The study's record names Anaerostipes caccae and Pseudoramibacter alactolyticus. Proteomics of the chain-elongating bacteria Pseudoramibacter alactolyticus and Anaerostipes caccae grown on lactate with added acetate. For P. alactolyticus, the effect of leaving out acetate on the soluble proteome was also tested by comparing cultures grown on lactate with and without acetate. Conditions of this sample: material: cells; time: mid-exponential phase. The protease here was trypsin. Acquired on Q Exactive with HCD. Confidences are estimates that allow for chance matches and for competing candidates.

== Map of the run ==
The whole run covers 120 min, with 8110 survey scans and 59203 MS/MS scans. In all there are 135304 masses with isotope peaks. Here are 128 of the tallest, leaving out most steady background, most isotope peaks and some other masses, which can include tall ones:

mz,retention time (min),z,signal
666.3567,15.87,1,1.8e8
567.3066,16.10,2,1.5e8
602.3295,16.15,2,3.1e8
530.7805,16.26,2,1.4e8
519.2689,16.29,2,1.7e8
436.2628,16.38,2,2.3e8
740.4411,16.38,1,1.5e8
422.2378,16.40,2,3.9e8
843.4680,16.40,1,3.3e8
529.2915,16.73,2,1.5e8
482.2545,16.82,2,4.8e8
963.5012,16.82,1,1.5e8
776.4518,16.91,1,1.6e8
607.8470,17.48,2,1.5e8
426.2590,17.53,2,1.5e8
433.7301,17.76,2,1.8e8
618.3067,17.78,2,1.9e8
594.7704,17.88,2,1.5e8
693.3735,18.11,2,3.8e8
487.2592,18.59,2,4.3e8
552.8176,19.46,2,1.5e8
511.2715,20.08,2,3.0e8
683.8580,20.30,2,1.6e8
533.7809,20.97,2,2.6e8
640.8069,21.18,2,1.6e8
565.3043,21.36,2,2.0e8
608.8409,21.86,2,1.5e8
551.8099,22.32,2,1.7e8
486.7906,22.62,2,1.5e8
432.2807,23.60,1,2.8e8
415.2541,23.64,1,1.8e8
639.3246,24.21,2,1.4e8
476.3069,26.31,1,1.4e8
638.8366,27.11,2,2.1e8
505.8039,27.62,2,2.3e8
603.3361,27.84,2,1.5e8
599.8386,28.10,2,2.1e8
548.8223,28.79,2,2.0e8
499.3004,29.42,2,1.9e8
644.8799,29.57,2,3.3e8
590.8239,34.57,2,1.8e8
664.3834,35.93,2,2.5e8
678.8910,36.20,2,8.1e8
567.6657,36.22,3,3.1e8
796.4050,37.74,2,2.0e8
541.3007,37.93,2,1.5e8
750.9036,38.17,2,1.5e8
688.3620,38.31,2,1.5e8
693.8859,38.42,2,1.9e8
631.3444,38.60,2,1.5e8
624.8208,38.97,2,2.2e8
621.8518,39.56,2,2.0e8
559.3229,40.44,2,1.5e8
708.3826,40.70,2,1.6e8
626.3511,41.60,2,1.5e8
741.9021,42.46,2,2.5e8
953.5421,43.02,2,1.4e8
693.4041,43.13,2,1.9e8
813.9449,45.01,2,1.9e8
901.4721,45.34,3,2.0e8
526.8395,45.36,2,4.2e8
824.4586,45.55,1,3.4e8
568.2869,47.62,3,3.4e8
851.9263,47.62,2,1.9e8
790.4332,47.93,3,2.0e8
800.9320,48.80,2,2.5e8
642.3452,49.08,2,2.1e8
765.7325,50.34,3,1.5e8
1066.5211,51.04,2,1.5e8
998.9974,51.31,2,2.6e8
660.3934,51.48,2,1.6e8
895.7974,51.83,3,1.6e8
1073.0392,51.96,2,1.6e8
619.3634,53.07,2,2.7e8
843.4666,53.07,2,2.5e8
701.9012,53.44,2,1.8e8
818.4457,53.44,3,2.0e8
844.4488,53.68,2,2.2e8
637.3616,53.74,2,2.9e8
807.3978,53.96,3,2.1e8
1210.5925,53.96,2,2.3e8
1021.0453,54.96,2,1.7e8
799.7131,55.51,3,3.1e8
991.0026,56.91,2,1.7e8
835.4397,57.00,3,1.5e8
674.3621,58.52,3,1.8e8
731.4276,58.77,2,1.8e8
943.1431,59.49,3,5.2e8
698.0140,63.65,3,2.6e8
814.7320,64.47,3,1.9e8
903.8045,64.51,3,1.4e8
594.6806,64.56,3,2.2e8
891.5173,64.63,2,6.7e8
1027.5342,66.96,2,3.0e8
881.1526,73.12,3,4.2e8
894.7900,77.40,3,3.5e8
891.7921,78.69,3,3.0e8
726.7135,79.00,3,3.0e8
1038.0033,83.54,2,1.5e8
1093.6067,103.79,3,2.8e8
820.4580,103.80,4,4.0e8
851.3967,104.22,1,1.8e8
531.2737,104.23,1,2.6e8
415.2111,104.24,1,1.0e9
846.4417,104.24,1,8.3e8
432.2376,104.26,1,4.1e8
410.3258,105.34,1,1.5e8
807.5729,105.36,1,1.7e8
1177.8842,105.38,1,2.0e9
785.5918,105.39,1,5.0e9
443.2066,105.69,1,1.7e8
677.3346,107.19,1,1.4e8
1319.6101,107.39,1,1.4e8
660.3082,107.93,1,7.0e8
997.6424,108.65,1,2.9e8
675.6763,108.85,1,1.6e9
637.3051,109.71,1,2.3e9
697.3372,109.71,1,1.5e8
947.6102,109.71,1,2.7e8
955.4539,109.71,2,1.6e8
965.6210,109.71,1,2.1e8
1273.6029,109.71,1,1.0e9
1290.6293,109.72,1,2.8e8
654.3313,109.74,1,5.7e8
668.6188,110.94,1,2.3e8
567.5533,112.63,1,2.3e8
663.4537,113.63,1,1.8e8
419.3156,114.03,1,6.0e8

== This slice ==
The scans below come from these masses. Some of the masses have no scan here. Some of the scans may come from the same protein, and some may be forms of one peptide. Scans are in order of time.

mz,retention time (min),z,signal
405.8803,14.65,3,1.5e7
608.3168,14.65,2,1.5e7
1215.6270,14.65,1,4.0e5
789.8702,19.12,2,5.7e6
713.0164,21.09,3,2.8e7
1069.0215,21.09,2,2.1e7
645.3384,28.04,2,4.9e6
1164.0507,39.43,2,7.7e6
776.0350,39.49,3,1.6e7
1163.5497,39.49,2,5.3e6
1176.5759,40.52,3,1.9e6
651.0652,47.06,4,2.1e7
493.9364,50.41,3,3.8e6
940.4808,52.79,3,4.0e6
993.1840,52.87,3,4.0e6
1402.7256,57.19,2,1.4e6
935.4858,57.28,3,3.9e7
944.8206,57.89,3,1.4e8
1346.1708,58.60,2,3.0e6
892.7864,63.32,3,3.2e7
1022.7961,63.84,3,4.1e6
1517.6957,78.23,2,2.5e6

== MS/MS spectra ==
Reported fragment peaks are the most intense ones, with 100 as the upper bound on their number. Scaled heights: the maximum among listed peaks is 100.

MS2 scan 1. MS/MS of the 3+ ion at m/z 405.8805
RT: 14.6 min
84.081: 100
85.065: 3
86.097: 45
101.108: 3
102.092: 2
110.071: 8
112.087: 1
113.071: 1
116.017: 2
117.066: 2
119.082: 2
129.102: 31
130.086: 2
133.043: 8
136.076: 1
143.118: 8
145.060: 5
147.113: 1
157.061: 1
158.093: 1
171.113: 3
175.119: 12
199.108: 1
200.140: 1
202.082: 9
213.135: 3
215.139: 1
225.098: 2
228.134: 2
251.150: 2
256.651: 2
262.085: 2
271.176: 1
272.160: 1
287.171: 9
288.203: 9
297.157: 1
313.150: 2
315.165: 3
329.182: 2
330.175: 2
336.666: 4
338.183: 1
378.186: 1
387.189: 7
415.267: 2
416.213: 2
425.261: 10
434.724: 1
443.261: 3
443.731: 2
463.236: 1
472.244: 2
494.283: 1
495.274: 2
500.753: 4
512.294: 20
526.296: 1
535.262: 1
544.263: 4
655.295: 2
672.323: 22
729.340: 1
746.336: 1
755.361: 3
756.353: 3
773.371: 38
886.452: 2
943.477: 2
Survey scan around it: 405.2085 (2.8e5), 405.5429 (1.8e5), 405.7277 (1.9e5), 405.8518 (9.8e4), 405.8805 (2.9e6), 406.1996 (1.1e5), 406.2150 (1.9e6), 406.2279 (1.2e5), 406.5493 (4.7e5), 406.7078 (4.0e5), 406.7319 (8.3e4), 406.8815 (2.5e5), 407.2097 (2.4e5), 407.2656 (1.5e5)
Match: KSGGITC[Carbamidomethyl]SHLR
Reliability: 0.99
Fragment annotation:
84.081,imm K-NH3
86.097,imm L/I
101.108,a1
110.071,imm H
112.087,imm R-NH3
117.066,internal SG-CO
133.043,imm C(cam)
143.118,internal GI-CO
145.060,internal SG
158.093,y1-NH3
171.113,internal GI
175.119,y1
199.108,b2-NH3
202.082,internal SGG
213.135,y3 2+
215.139,internal IT
225.098,internal SH
228.134,internal GGI
251.150,internal HL
256.651,y4 2+
262.085,internal TC[Carbamidomethyl]
271.176,y2-NH3
272.160,internal GIT
288.203,y2
313.150,b4-NH3
315.165,y8 3+
329.182,internal GGIT
330.175,b4
336.666,y5 2+
338.183,internal SHL
378.186,y6-H2O 2+
387.189,y6 2+
415.267,a5
425.261,y3
434.724,y7-H2O 2+
443.261,b5
443.731,y7 2+
463.236,y8-H2O 2+
472.244,y8 2+
494.283,y4-H2O
500.753,y9 2+
512.294,y4
526.296,b6-H2O
535.262,y10-H2O 2+
544.263,y10 2+
655.295,y5-NH3
672.323,y5
755.361,y6-H2O
773.371,y6
886.452,y7
943.477,y8

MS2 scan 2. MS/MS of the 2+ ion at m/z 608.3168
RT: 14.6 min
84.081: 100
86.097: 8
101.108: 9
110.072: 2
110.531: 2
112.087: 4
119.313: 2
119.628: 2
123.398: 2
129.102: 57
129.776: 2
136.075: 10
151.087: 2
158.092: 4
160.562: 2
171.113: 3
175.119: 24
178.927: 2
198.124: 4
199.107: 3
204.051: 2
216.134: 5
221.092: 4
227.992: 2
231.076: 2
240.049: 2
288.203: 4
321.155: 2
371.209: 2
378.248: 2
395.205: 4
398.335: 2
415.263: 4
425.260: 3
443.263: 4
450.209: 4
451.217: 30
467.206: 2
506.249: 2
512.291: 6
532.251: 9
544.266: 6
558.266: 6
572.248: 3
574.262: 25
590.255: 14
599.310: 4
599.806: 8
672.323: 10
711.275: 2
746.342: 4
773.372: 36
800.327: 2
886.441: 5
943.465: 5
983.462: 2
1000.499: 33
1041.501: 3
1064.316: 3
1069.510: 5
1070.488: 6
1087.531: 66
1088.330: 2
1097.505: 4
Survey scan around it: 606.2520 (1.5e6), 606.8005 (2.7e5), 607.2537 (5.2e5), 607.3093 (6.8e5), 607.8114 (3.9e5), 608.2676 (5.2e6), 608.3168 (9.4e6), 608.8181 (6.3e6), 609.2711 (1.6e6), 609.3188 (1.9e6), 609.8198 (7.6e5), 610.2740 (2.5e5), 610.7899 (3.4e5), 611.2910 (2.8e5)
The same neutral mass as scan 1, in a different charge state and at about the same time. Recurring here: scan 1's y2, y3, y4, y5, y6, y7, y8 and y10 2+.
Match: KSGGITC[Carbamidomethyl]SHLR
Reliability: 0.99
Fragment annotation:
84.081,imm K-NH3
86.097,imm L/I
101.108,a1
110.072,imm H
112.087,imm R-NH3
158.092,y1-NH3
171.113,internal GI
175.119,y1
198.124,b2-H2O
199.107,b2-NH3
216.134,b2
288.203,y2
415.263,a5
425.260,y3
443.263,b5
512.291,y4
544.266,y10 2+
599.310,prec-H2O 2+
599.806,prec-NH3 2+
672.323,y5
773.372,y6
886.441,y7
943.465,y8
983.462,y9-NH3
1000.499,y9
1041.501,b10
1069.510,y10-H2O
1070.488,y10-NH3
1087.531,y10

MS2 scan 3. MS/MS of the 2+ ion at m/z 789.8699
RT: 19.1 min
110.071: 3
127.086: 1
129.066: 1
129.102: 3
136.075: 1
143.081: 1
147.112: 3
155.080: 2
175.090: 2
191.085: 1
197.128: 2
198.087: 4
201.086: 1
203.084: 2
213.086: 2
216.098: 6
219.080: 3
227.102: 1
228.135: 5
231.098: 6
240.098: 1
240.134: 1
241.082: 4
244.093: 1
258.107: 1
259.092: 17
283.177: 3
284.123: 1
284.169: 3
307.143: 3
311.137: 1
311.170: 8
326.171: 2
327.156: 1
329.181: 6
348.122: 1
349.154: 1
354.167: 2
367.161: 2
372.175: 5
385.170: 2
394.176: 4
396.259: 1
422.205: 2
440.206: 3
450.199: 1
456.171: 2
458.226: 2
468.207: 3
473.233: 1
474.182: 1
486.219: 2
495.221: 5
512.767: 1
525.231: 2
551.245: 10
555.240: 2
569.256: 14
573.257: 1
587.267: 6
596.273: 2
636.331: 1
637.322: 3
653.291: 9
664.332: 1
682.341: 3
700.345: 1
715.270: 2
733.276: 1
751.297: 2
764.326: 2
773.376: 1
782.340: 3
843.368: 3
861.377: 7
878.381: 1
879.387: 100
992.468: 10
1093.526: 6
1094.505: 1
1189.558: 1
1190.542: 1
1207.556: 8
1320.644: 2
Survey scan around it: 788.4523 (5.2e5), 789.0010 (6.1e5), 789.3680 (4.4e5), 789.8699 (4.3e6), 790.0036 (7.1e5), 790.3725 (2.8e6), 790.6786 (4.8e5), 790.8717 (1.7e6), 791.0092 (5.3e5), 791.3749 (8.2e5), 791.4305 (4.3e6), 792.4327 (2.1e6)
Match: EEINTIPEGTTSC[Carbamidomethyl]K
Reliability: 0.99
Fragment annotation:
129.102,y1-H2O
147.112,y1
198.087,internal NT-H2O
216.098,internal NT
227.102,internal PE
228.135,internal IN
231.098,a2
241.082,b2-H2O
259.092,b2
284.123,internal PEG
307.143,y2
311.170,internal INT-H2O
329.181,internal INT
354.167,b3-H2O
372.175,b3
385.170,internal PEGT
394.176,y3
458.226,a4
468.207,b4-H2O
486.219,b4
495.221,y4
569.256,b5-H2O
587.267,b5
596.273,y5
653.291,y6
682.341,b6-H2O
700.345,b6
764.326,y7-H2O
782.340,y7
861.377,y8-H2O
879.387,y8
992.468,y9
1093.526,y10
1189.558,y11-H2O
1190.542,y11-NH3
1207.556,y11
1320.644,y12

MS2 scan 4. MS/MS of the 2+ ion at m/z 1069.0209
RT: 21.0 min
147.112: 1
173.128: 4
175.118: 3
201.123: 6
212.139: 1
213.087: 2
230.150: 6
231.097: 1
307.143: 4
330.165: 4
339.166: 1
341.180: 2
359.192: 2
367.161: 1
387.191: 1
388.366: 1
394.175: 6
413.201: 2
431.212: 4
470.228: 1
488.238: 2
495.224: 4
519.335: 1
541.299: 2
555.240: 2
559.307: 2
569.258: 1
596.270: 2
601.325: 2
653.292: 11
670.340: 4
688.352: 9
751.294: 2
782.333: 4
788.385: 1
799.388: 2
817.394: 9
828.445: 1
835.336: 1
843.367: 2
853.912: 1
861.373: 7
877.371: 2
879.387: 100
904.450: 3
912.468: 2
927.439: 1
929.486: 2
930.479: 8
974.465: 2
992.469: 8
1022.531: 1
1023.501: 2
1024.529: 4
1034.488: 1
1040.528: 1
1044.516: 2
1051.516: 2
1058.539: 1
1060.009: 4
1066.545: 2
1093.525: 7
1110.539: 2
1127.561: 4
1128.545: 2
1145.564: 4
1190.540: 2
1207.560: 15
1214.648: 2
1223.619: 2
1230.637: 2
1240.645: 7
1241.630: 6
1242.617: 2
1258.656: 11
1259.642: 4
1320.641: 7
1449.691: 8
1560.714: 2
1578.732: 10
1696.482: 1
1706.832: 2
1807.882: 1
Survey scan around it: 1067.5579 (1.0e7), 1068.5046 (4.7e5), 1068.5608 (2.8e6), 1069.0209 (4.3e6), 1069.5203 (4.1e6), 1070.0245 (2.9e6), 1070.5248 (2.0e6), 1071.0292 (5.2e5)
Relative to scan 3, this peptide measures about 558.30 Da heavier. Recurring here: scan 3's y5, y6, y7, y8, y9, y10, y11 and y12. Moved by the same mass: scan 3's b2 to 817.394 (b7 here), b3 to 930.479 (b8 here), b4 to 1044.516 (b9 here), b5 to 1145.564 (b10 here), b6 to 1258.656 (b11 here).
Match: SLETKEEINTIPEGTTSC[Carbamidomethyl]K
Reliability: 0.99
Fragment annotation:
147.112,y1
173.128,a2
201.123,b2
212.139,internal TK-H2O
213.087,internal ET-H2O
230.150,internal TK
231.097,internal ET
307.143,y2
330.165,b3
341.180,internal ETK-H2O
359.192,internal ETK
394.175,y3
413.201,b4-H2O
431.212,b4
488.238,internal ETKE
495.224,y4
541.299,b5-H2O
559.307,b5
596.270,y5
653.292,y6
670.340,b6-H2O
688.352,b6
782.333,y7
799.388,b7-H2O
817.394,b7
853.912,y15 2+
861.373,y8-H2O
879.387,y8
904.450,y16 2+
912.468,b8-H2O
930.479,b8
974.465,y9-H2O
992.469,y9
1044.516,b9
1060.009,prec-H2O 2+
1093.525,y10
1127.561,b10-H2O
1128.545,b10-NH3
1145.564,b10
1190.540,y11-NH3
1207.560,y11
1240.645,b11-H2O
1241.630,b11-NH3
1258.656,b11
1320.641,y12
1449.691,y13
1560.714,y14-H2O
1578.732,y14
1706.832,y15
1807.882,y16

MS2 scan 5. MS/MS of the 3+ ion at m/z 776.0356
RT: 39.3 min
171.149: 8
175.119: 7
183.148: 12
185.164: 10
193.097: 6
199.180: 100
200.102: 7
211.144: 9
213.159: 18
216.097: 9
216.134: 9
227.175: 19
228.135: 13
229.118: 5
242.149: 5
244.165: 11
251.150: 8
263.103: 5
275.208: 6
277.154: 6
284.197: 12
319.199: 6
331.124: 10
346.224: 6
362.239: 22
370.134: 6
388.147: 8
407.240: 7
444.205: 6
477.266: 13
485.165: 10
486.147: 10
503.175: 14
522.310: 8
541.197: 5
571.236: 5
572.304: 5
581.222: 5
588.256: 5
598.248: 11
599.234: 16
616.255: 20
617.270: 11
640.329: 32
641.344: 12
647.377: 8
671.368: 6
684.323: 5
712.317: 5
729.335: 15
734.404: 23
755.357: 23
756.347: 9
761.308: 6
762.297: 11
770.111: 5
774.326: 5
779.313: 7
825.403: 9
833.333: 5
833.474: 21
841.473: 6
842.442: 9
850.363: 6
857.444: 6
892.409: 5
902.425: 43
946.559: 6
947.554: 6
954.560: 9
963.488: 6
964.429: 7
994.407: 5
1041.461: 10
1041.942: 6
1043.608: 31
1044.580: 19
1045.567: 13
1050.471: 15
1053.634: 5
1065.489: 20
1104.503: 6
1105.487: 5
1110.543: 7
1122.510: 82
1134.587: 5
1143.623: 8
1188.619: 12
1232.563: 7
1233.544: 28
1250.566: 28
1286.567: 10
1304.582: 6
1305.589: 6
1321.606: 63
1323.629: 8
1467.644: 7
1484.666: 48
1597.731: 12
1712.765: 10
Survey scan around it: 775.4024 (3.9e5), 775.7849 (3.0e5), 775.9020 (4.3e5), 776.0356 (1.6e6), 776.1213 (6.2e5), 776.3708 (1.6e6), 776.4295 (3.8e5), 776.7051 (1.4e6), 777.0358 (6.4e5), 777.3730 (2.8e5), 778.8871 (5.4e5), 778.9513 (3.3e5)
Match: IIGDNTDLYAQGYFDYDSKK
Reliability: 0.99
Fragment annotation:
199.180,a2
200.102,internal AQ
216.097,internal NT
216.134,internal SK
227.175,b2
229.118,internal DL
263.103,internal FD
275.208,y2
277.154,internal LY
284.197,b3
331.124,internal DNT
362.239,y3
388.147,internal GDNT
444.205,internal NTDL
477.266,y4
617.270,y10-NH3 2+
640.329,y5
712.317,b7-NH3
729.335,b7
755.357,y6
825.403,b8-NH3
902.425,y7
964.429,y16 2+
1041.461,y18-H2O 2+
1041.942,y18-NH3 2+
1050.471,y18 2+
1065.489,y8
1104.503,y9-H2O
1105.487,y9-NH3
1122.510,y9
1232.563,y10-H2O
1233.544,y10-NH3
1250.566,y10
1304.582,y11-NH3
1305.589,y11-NH3 isotope
1321.606,y11
1467.644,y12-NH3
1484.666,y12
1712.765,y14

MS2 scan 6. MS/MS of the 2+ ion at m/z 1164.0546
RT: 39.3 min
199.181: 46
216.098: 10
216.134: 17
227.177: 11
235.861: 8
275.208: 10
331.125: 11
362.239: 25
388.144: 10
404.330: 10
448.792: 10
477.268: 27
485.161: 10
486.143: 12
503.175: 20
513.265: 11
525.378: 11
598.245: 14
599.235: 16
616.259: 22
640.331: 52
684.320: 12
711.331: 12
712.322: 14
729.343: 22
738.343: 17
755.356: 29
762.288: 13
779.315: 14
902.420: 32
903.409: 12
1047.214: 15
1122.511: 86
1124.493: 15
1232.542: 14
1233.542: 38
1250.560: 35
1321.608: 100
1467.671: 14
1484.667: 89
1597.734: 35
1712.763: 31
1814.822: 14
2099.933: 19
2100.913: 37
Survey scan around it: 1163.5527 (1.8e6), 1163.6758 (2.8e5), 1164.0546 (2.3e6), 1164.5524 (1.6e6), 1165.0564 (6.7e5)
Match: IIGDNTDLYAQGYFDYDSKK selected as M+1
Reliability: 0.99
Fragment annotation:
199.181,a2
216.098,internal NT
216.134,internal SK
227.177,b2
275.208,y2
331.125,internal DNT
362.239,y3
388.144,internal GDNT
477.268,y4
513.265,b5
640.331,y5
711.331,b7-H2O
712.322,b7-NH3
729.343,b7
738.343,y6-NH3
755.356,y6
902.420,y7
1122.511,y9
1232.542,y10-H2O
1233.542,y10-NH3
1250.560,y10
1321.608,y11
1484.667,y12
1597.734,y13
1712.763,y14
2099.933,y18

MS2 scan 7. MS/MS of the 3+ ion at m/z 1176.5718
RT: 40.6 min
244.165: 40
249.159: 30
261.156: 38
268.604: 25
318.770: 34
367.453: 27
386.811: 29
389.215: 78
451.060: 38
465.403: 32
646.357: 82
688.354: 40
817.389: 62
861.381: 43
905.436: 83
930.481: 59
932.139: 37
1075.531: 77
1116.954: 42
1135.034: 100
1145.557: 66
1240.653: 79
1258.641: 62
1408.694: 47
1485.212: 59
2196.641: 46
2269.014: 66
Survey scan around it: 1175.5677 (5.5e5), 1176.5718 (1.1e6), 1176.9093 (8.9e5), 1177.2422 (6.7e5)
Match: SLETKEEINTIPEGTTSC[Carbamidomethyl]KFWGLGSDGTVGANK selected as M+1
Reliability: 0.90
Fragment annotation:
261.156,y2
389.215,y4
646.357,y7
688.354,b6
817.389,b7
905.436,y10
930.481,b8
1075.531,y12
1135.034,y22 2+
1145.557,b10
1240.653,b11-H2O
1258.641,b11
1408.694,y14
2269.014,y22

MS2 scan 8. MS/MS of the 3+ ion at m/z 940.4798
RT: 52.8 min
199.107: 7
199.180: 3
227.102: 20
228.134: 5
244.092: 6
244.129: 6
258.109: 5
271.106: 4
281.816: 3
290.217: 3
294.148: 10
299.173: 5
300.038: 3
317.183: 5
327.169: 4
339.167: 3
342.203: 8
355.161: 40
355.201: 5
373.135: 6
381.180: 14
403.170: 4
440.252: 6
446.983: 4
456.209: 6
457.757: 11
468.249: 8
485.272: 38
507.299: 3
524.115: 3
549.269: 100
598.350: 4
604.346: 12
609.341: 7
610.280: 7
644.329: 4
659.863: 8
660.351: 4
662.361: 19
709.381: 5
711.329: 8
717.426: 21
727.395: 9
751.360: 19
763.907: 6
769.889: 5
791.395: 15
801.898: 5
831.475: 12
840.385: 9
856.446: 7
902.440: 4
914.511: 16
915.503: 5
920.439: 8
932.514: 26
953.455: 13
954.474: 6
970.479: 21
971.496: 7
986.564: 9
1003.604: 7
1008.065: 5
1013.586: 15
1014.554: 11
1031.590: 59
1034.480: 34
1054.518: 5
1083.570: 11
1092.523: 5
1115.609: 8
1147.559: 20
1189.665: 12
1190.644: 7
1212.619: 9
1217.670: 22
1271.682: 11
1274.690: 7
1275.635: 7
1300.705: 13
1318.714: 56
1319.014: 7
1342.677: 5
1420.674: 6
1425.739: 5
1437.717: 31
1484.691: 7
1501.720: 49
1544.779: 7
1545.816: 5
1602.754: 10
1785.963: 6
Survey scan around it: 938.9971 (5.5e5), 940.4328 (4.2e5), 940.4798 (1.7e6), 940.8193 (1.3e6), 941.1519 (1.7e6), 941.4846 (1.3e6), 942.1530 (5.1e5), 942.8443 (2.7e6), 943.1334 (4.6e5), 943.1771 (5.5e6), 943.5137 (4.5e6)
Match: KGGTFLLNTVWTPEQINEELPASM[Oxidation]K
Reliability: 0.99
Fragment annotation:
199.107,internal TP
227.102,internal PE
228.134,internal LN
244.092,internal NE
258.109,internal EQ
294.148,y2
317.183,y3-CH4SO
327.169,b4-NH3
355.161,internal PEQ
373.135,internal NEE
381.180,y3
456.209,internal TPEQ
457.757,b9-H2O 2+
468.249,internal PEQI
485.272,y5-CH4SO
507.299,b10-H2O 2+
549.269,y5
604.346,b6
609.341,b11 2+
659.863,b12 2+
662.361,y6
711.329,internal PEQINE
717.426,b7
727.395,y7-CH4SO
751.360,y13 2+
763.907,b14-H2O 2+
769.889,y14-CH4SO 2+
791.395,y7
801.898,y14 2+
831.475,b8
856.446,y8-CH4SO
902.440,y8-H2O
914.511,b9-H2O
915.503,b9-NH3
920.439,y8
932.514,b9
970.479,y9-CH4SO
1013.586,b10-H2O
1014.554,b10-NH3
1031.590,b10
1034.480,y9
1083.570,y10-CH4SO
1147.559,y10
1189.665,a11
1217.670,b11
1275.635,y11
1300.705,b12-H2O
1318.714,b12
1437.717,y13-CH4SO
1484.691,y13-NH3
1501.720,y13
1602.754,y14
1785.963,b16

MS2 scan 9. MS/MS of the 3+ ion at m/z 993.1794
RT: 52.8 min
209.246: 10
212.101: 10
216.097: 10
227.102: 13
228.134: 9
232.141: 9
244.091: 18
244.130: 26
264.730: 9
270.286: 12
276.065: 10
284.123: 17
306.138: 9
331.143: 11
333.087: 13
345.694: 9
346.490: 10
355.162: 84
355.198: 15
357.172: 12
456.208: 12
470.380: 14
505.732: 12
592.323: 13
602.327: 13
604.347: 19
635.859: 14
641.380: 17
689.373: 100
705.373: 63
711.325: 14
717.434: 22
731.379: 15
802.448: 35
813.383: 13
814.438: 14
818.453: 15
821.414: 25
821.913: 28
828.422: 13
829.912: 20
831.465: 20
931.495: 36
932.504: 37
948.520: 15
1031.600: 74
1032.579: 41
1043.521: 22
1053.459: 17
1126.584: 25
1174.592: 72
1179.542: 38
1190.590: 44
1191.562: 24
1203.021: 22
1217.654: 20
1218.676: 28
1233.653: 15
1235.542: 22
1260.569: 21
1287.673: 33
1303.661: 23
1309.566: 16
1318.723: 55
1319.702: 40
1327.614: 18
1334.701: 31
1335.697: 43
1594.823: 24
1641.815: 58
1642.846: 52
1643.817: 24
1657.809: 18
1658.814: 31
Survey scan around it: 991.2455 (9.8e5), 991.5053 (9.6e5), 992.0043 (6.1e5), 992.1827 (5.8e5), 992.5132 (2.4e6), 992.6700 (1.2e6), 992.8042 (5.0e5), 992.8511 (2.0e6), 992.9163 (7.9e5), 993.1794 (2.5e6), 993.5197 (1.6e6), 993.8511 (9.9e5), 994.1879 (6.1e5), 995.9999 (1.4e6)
Match: KGGTFLLNTVW[Oxidation]TPEQINEELPASMKR selected as M+2
Reliability: 0.95
Fragment annotation:
216.097,internal GGT
355.162,internal PEQ
456.208,internal TPEQ
592.323,y5
604.347,b6
689.373,y6
711.325,internal PEQINE
717.434,b7
802.448,y7
814.438,b8-NH3
821.414,y14 2+
821.913,y14 2+ isotope
831.465,b8
931.495,y8
932.504,b9
1031.600,b10
1043.521,y9-NH3
1174.592,y10
1233.653,b11
1287.673,y11
1334.701,b12
1335.697,b12 isotope
1641.815,y14

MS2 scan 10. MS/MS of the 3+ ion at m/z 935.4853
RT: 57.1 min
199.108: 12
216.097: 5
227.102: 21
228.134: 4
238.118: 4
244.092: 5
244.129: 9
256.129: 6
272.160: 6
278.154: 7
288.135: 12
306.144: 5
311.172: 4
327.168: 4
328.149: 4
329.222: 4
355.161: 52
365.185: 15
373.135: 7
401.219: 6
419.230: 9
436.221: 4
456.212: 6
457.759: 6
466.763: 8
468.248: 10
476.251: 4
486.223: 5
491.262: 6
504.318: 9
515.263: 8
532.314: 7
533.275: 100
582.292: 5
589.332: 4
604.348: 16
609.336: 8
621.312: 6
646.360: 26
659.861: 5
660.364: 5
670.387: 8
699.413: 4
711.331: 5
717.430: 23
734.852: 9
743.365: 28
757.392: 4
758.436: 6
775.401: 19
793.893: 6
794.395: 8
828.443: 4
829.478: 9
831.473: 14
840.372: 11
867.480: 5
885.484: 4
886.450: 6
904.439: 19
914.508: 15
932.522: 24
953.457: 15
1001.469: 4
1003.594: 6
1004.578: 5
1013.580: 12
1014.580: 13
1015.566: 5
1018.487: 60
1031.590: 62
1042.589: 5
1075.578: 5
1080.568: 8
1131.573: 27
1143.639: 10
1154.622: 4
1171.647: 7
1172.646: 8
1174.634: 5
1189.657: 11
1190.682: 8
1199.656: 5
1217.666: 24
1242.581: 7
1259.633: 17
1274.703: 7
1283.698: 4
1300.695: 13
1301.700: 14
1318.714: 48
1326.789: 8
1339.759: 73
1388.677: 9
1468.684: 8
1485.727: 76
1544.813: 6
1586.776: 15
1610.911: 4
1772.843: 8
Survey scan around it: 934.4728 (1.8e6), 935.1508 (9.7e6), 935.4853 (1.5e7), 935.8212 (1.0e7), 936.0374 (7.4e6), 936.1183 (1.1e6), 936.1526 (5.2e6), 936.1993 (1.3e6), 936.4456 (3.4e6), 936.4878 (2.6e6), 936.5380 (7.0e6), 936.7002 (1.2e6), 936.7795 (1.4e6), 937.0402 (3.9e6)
Match: KGGTFLLNTVWTPEQINEELPASMK selected as M+1
Reliability: 0.99
Fragment annotation:
199.108,internal TP
216.097,internal NT
227.102,internal PE
228.134,internal LN
238.118,internal PAS-H2O
244.092,internal NE
256.129,internal PAS
278.154,y2
288.135,internal WT
306.144,internal GTF
327.168,b4-NH3
328.149,internal TPE
355.161,internal PEQ
365.185,y3
373.135,internal NEE
419.230,internal GTFL
436.221,y4
456.212,internal TPEQ
457.759,b9-H2O 2+
466.763,b9 2+
468.248,internal PEQI
486.223,internal INEE
491.262,b5
515.263,y5-H2O
533.275,y5
582.292,internal PEQIN
604.348,b6
609.336,b11 2+
621.312,y11-H2O 2+
646.360,y6
659.861,b12 2+
660.364,b12 2+ isotope
699.413,b7-H2O
711.331,internal PEQINE
717.430,b7
734.852,y13-NH3 2+
743.365,y13 2+
757.392,y7-H2O
775.401,y7
793.893,y14 2+
794.395,y14 2+ isotope
831.473,b8
904.439,y8
914.508,b9-H2O
932.522,b9
1001.469,y9-NH3
1003.594,a10
1013.580,b10-H2O
1014.580,b10-H2O isotope
1018.487,y9
1031.590,b10
1131.573,y10
1199.656,b11-H2O
1217.666,b11
1259.633,y11
1300.695,b12-H2O
1301.700,b12-NH3
1318.714,b12
1388.677,y12
1485.727,y13
1544.813,b14
1586.776,y14
1772.843,y15

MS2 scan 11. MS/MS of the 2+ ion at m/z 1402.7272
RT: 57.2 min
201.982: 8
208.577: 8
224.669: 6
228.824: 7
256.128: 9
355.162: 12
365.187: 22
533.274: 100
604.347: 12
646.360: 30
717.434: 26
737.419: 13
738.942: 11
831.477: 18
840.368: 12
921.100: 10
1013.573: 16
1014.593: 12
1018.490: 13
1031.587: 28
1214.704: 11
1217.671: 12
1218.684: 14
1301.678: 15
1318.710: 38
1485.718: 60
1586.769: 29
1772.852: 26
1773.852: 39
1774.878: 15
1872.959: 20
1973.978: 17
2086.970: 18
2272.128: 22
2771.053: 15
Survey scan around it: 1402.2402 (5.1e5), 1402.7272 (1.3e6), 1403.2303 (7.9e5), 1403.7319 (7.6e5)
Match: KGGTFLLNTVWTPEQINEELPASMK selected as M+1
Reliability: 0.90
Fragment annotation:
256.128,internal PAS
355.162,internal PEQ
365.187,y3
533.274,y5
604.347,b6
646.360,y6
717.434,b7
831.477,b8
1013.573,b10-H2O
1018.490,y9
1031.587,b10
1217.671,b11
1218.684,b11 isotope
1301.678,b12-NH3
1318.710,b12
1485.718,y13
1586.769,y14
1772.852,y15
1773.852,y15 isotope

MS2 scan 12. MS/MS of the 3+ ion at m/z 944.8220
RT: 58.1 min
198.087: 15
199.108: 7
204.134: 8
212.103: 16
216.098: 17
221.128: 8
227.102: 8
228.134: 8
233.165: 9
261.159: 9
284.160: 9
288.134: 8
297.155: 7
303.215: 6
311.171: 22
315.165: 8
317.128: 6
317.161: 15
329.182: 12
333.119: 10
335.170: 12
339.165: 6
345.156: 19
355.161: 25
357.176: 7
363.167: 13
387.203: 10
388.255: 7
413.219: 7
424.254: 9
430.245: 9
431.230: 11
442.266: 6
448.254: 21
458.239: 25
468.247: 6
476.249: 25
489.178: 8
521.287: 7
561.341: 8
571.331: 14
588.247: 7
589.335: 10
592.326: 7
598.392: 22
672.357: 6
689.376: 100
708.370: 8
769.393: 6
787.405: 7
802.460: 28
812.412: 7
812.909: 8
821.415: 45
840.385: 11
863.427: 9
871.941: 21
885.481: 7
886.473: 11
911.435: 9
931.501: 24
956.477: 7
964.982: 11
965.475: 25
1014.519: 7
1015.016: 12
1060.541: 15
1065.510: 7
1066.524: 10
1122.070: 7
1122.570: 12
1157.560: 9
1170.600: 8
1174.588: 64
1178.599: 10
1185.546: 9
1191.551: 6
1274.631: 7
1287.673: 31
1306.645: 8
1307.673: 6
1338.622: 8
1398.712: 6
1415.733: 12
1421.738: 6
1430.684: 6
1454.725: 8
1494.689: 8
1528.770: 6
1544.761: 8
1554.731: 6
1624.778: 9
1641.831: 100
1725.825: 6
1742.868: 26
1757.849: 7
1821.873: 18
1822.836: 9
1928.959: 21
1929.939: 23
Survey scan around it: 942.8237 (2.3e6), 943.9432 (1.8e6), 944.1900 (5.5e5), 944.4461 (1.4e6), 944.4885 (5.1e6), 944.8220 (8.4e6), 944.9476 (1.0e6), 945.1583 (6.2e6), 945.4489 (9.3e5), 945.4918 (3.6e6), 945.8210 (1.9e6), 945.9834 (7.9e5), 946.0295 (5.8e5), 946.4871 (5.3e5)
Match: GGTFLLNTVWTPEQINEELPASMKR selected as M+1
Reliability: 0.99
Fragment annotation:
198.087,b3-H2O
199.108,internal TP
216.098,b3
227.102,internal PE
228.134,internal LN
233.165,internal FL-CO
261.159,internal FL
288.134,internal WT
297.155,internal NTV-H2O
303.215,y2
311.171,internal LNT-H2O
315.165,internal NTV
329.182,internal LNT
335.170,a4
339.165,internal INE-H2O
345.156,b4-H2O
355.161,internal PEQ
357.176,internal INE
363.167,b4
387.203,internal TVW
442.266,internal LLNT
448.254,a5
458.239,b5-H2O
468.247,internal PEQI
476.249,b5
521.287,y4
561.341,a6
571.331,b6-H2O
589.335,b6
592.326,y5
672.357,y6-NH3
689.376,y6
708.370,y12 2+
787.405,b8-NH3
802.460,y7
812.412,y14-H2O 2+
812.909,y14-NH3 2+
821.415,y14 2+
863.427,y15-NH3 2+
871.941,y15 2+
885.481,b9-H2O
886.473,b9-NH3
931.501,y8
956.477,y16-NH3 2+
964.982,y16 2+
965.475,y16 2+ isotope
1014.519,y17 2+
1015.016,y17 2+ isotope
1060.541,y9
1122.070,y19 2+
1122.570,y19 2+ isotope
1157.560,y10-NH3
1174.588,y10
1178.599,y20 2+
1287.673,b12
1398.712,b13-H2O
1415.733,y12
1544.761,b14
1641.831,y14
1742.868,y15
1928.959,y16

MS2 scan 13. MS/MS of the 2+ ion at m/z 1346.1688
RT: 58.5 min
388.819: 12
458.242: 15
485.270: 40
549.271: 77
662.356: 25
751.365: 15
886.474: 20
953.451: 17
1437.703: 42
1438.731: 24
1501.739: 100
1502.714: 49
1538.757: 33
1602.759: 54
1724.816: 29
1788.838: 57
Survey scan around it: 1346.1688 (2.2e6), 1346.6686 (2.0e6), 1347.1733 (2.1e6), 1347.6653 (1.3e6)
Compared with scan 8, this peptide measures about 128.09 Da lighter. Shared peaks include that scan's y5, y6, y13, y13 2+ and y14.
Match: GGTFLLNTVWTPEQINEELPASM[Oxidation]K
Reliability: 0.60
Runners-up: something unlisted 0.40
Fragment annotation:
458.242,b5-H2O
485.270,y5-CH4SO
549.271,y5
662.356,y6
751.365,y13 2+
886.474,b9-NH3
1501.739,y13
1602.759,y14
1788.838,y15

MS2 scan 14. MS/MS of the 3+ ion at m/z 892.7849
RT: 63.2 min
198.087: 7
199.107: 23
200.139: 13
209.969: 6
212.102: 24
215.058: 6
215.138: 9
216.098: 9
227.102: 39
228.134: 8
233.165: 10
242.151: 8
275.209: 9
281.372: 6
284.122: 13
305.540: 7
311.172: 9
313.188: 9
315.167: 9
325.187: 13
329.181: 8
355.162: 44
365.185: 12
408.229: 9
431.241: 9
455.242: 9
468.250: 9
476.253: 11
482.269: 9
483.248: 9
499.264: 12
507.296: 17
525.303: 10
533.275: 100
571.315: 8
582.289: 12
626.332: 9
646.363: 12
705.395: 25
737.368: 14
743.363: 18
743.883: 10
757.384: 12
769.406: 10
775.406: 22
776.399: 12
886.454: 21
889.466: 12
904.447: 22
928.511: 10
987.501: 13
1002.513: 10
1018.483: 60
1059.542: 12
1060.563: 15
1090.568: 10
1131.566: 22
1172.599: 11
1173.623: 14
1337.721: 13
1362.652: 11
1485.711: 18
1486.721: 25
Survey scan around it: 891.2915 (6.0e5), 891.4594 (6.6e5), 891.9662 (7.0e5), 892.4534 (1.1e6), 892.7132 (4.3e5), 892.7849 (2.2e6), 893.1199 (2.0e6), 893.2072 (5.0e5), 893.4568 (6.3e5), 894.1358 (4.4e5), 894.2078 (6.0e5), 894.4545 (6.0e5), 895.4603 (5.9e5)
Match: GGTFLLNTVWTPEQINEELPASMK selected as M+1
Reliability: 0.75
Runners-up: GGTFLLN[Deamidated]TVWTPEQINEELPASMK 0.10; something unlisted 0.15
The extra dalton could be deamidation or an isotope peak.
Fragment annotation under the best match:
198.087,b3-H2O
216.098,b3
311.172,internal LNT-H2O
315.167,y6-NH3 2+
329.181,internal LNT
355.162,internal PEQ
365.185,y3
476.253,b5
533.275,y5
571.315,b6-H2O
582.289,internal PEQIN
646.363,y6
743.363,y13 2+
757.384,y7-H2O
775.406,y7
886.454,prec-H2O 3+
904.447,y8
1018.483,y9
1131.566,y10
1172.599,b11-H2O
1485.711,y13
1486.721,y13 isotope

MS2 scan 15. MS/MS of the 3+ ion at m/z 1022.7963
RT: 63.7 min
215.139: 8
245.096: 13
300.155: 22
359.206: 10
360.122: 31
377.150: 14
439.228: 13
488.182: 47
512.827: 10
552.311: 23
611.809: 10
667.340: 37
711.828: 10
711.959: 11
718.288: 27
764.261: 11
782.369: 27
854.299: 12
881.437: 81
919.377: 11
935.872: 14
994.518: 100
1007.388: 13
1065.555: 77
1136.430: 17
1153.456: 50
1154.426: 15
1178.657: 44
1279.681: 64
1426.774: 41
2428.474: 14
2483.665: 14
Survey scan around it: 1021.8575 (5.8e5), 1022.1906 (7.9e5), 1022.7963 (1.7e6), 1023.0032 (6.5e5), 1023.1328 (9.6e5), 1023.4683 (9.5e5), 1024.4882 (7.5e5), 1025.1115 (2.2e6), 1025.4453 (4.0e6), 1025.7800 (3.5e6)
Match: AVYDNM[Oxidation]NEAEPM[Oxidation]DQFTLAIVDDLTYR
Reliability: 0.90
Fragment annotation:
215.139,internal TL
245.096,internal PM[Oxidation]
360.122,internal PM[Oxidation]D
439.228,y3
488.182,internal PM[Oxidation]DQ
552.311,y4
667.340,y5
782.369,y6
881.437,y7
994.518,y8
1007.388,b9-NH3
1065.555,y9
1136.430,b10-NH3
1153.456,b10
1178.657,y10
1279.681,y11
1426.774,y12

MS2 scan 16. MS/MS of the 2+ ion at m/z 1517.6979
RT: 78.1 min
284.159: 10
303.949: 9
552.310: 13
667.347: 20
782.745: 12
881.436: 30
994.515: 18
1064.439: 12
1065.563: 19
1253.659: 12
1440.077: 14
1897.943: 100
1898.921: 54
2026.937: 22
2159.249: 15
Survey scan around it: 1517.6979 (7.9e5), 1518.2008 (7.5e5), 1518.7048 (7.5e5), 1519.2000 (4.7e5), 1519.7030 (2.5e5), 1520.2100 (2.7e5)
Against scan 15, the neutral mass is about 31.99 Da lighter. Recurring here: scan 15's y4, y5, y7, y8 and y9.
Match: AVYDNMNEAEPMDQFTLAIVDDLTYR
Reliability: 0.60
Runners-up: something unlisted 0.40
Fragment annotation:
552.310,y4
667.347,y5
881.436,y7
994.515,y8
1065.563,y9
1897.943,y16

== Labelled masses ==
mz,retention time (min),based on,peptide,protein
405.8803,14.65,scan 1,KSGGITC[Carbamidomethyl]SHLR,nifJ
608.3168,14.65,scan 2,KSGGITC[Carbamidomethyl]SHLR,nifJ
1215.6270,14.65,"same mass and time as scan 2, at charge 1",KSGGITC[Carbamidomethyl]SHLR,nifJ
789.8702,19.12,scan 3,EEINTIPEGTTSC[Carbamidomethyl]K,nifJ
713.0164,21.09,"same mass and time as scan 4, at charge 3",SLETKEEINTIPEGTTSC[Carbamidomethyl]K,nifJ
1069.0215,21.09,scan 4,SLETKEEINTIPEGTTSC[Carbamidomethyl]K,nifJ
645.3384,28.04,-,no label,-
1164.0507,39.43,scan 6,IIGDNTDLYAQGYFDYDSKK selected as M+1,nifJ
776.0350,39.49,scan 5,IIGDNTDLYAQGYFDYDSKK,nifJ
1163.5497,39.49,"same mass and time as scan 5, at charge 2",IIGDNTDLYAQGYFDYDSKK,nifJ
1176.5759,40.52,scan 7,SLETKEEINTIPEGTTSC[Carbamidomethyl]KFWGLGSDGTVGANK selected as M+1,nifJ
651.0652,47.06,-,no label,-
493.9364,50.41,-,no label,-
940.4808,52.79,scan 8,KGGTFLLNTVWTPEQINEELPASM[Oxidation]K,nifJ
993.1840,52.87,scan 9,KGGTFLLNTVW[Oxidation]TPEQINEELPASMKR selected as M+2,nifJ
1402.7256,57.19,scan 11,KGGTFLLNTVWTPEQINEELPASMK selected as M+1,nifJ
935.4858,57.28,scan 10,KGGTFLLNTVWTPEQINEELPASMK selected as M+1,nifJ
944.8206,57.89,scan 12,GGTFLLNTVWTPEQINEELPASMKR selected as M+1,nifJ
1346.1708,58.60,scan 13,GGTFLLNTVWTPEQINEELPASM[Oxidation]K (uncertain),"nifJ, if the peptide is right"
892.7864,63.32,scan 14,GGTFLLNTVWTPEQINEELPASMK selected as M+1 (uncertain),nifJ
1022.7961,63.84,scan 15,AVYDNM[Oxidation]NEAEPM[Oxidation]DQFTLAIVDDLTYR,nifJ
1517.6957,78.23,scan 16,AVYDNMNEAEPMDQFTLAIVDDLTYR (uncertain),"nifJ, if the peptide is right"

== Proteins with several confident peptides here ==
- Scans 1, 2, 3, 4, 5, 6, 7, 8, 9, 10, 11, 12, 14 and 15: 10 peptides of Pyruvate:ferredoxin oxidoreductase (nifJ, E6MEU9). These scans cover residues 381-439, 444-473 and 510-535 of its 1175 residues. Scans 13 and 16 may belong here too.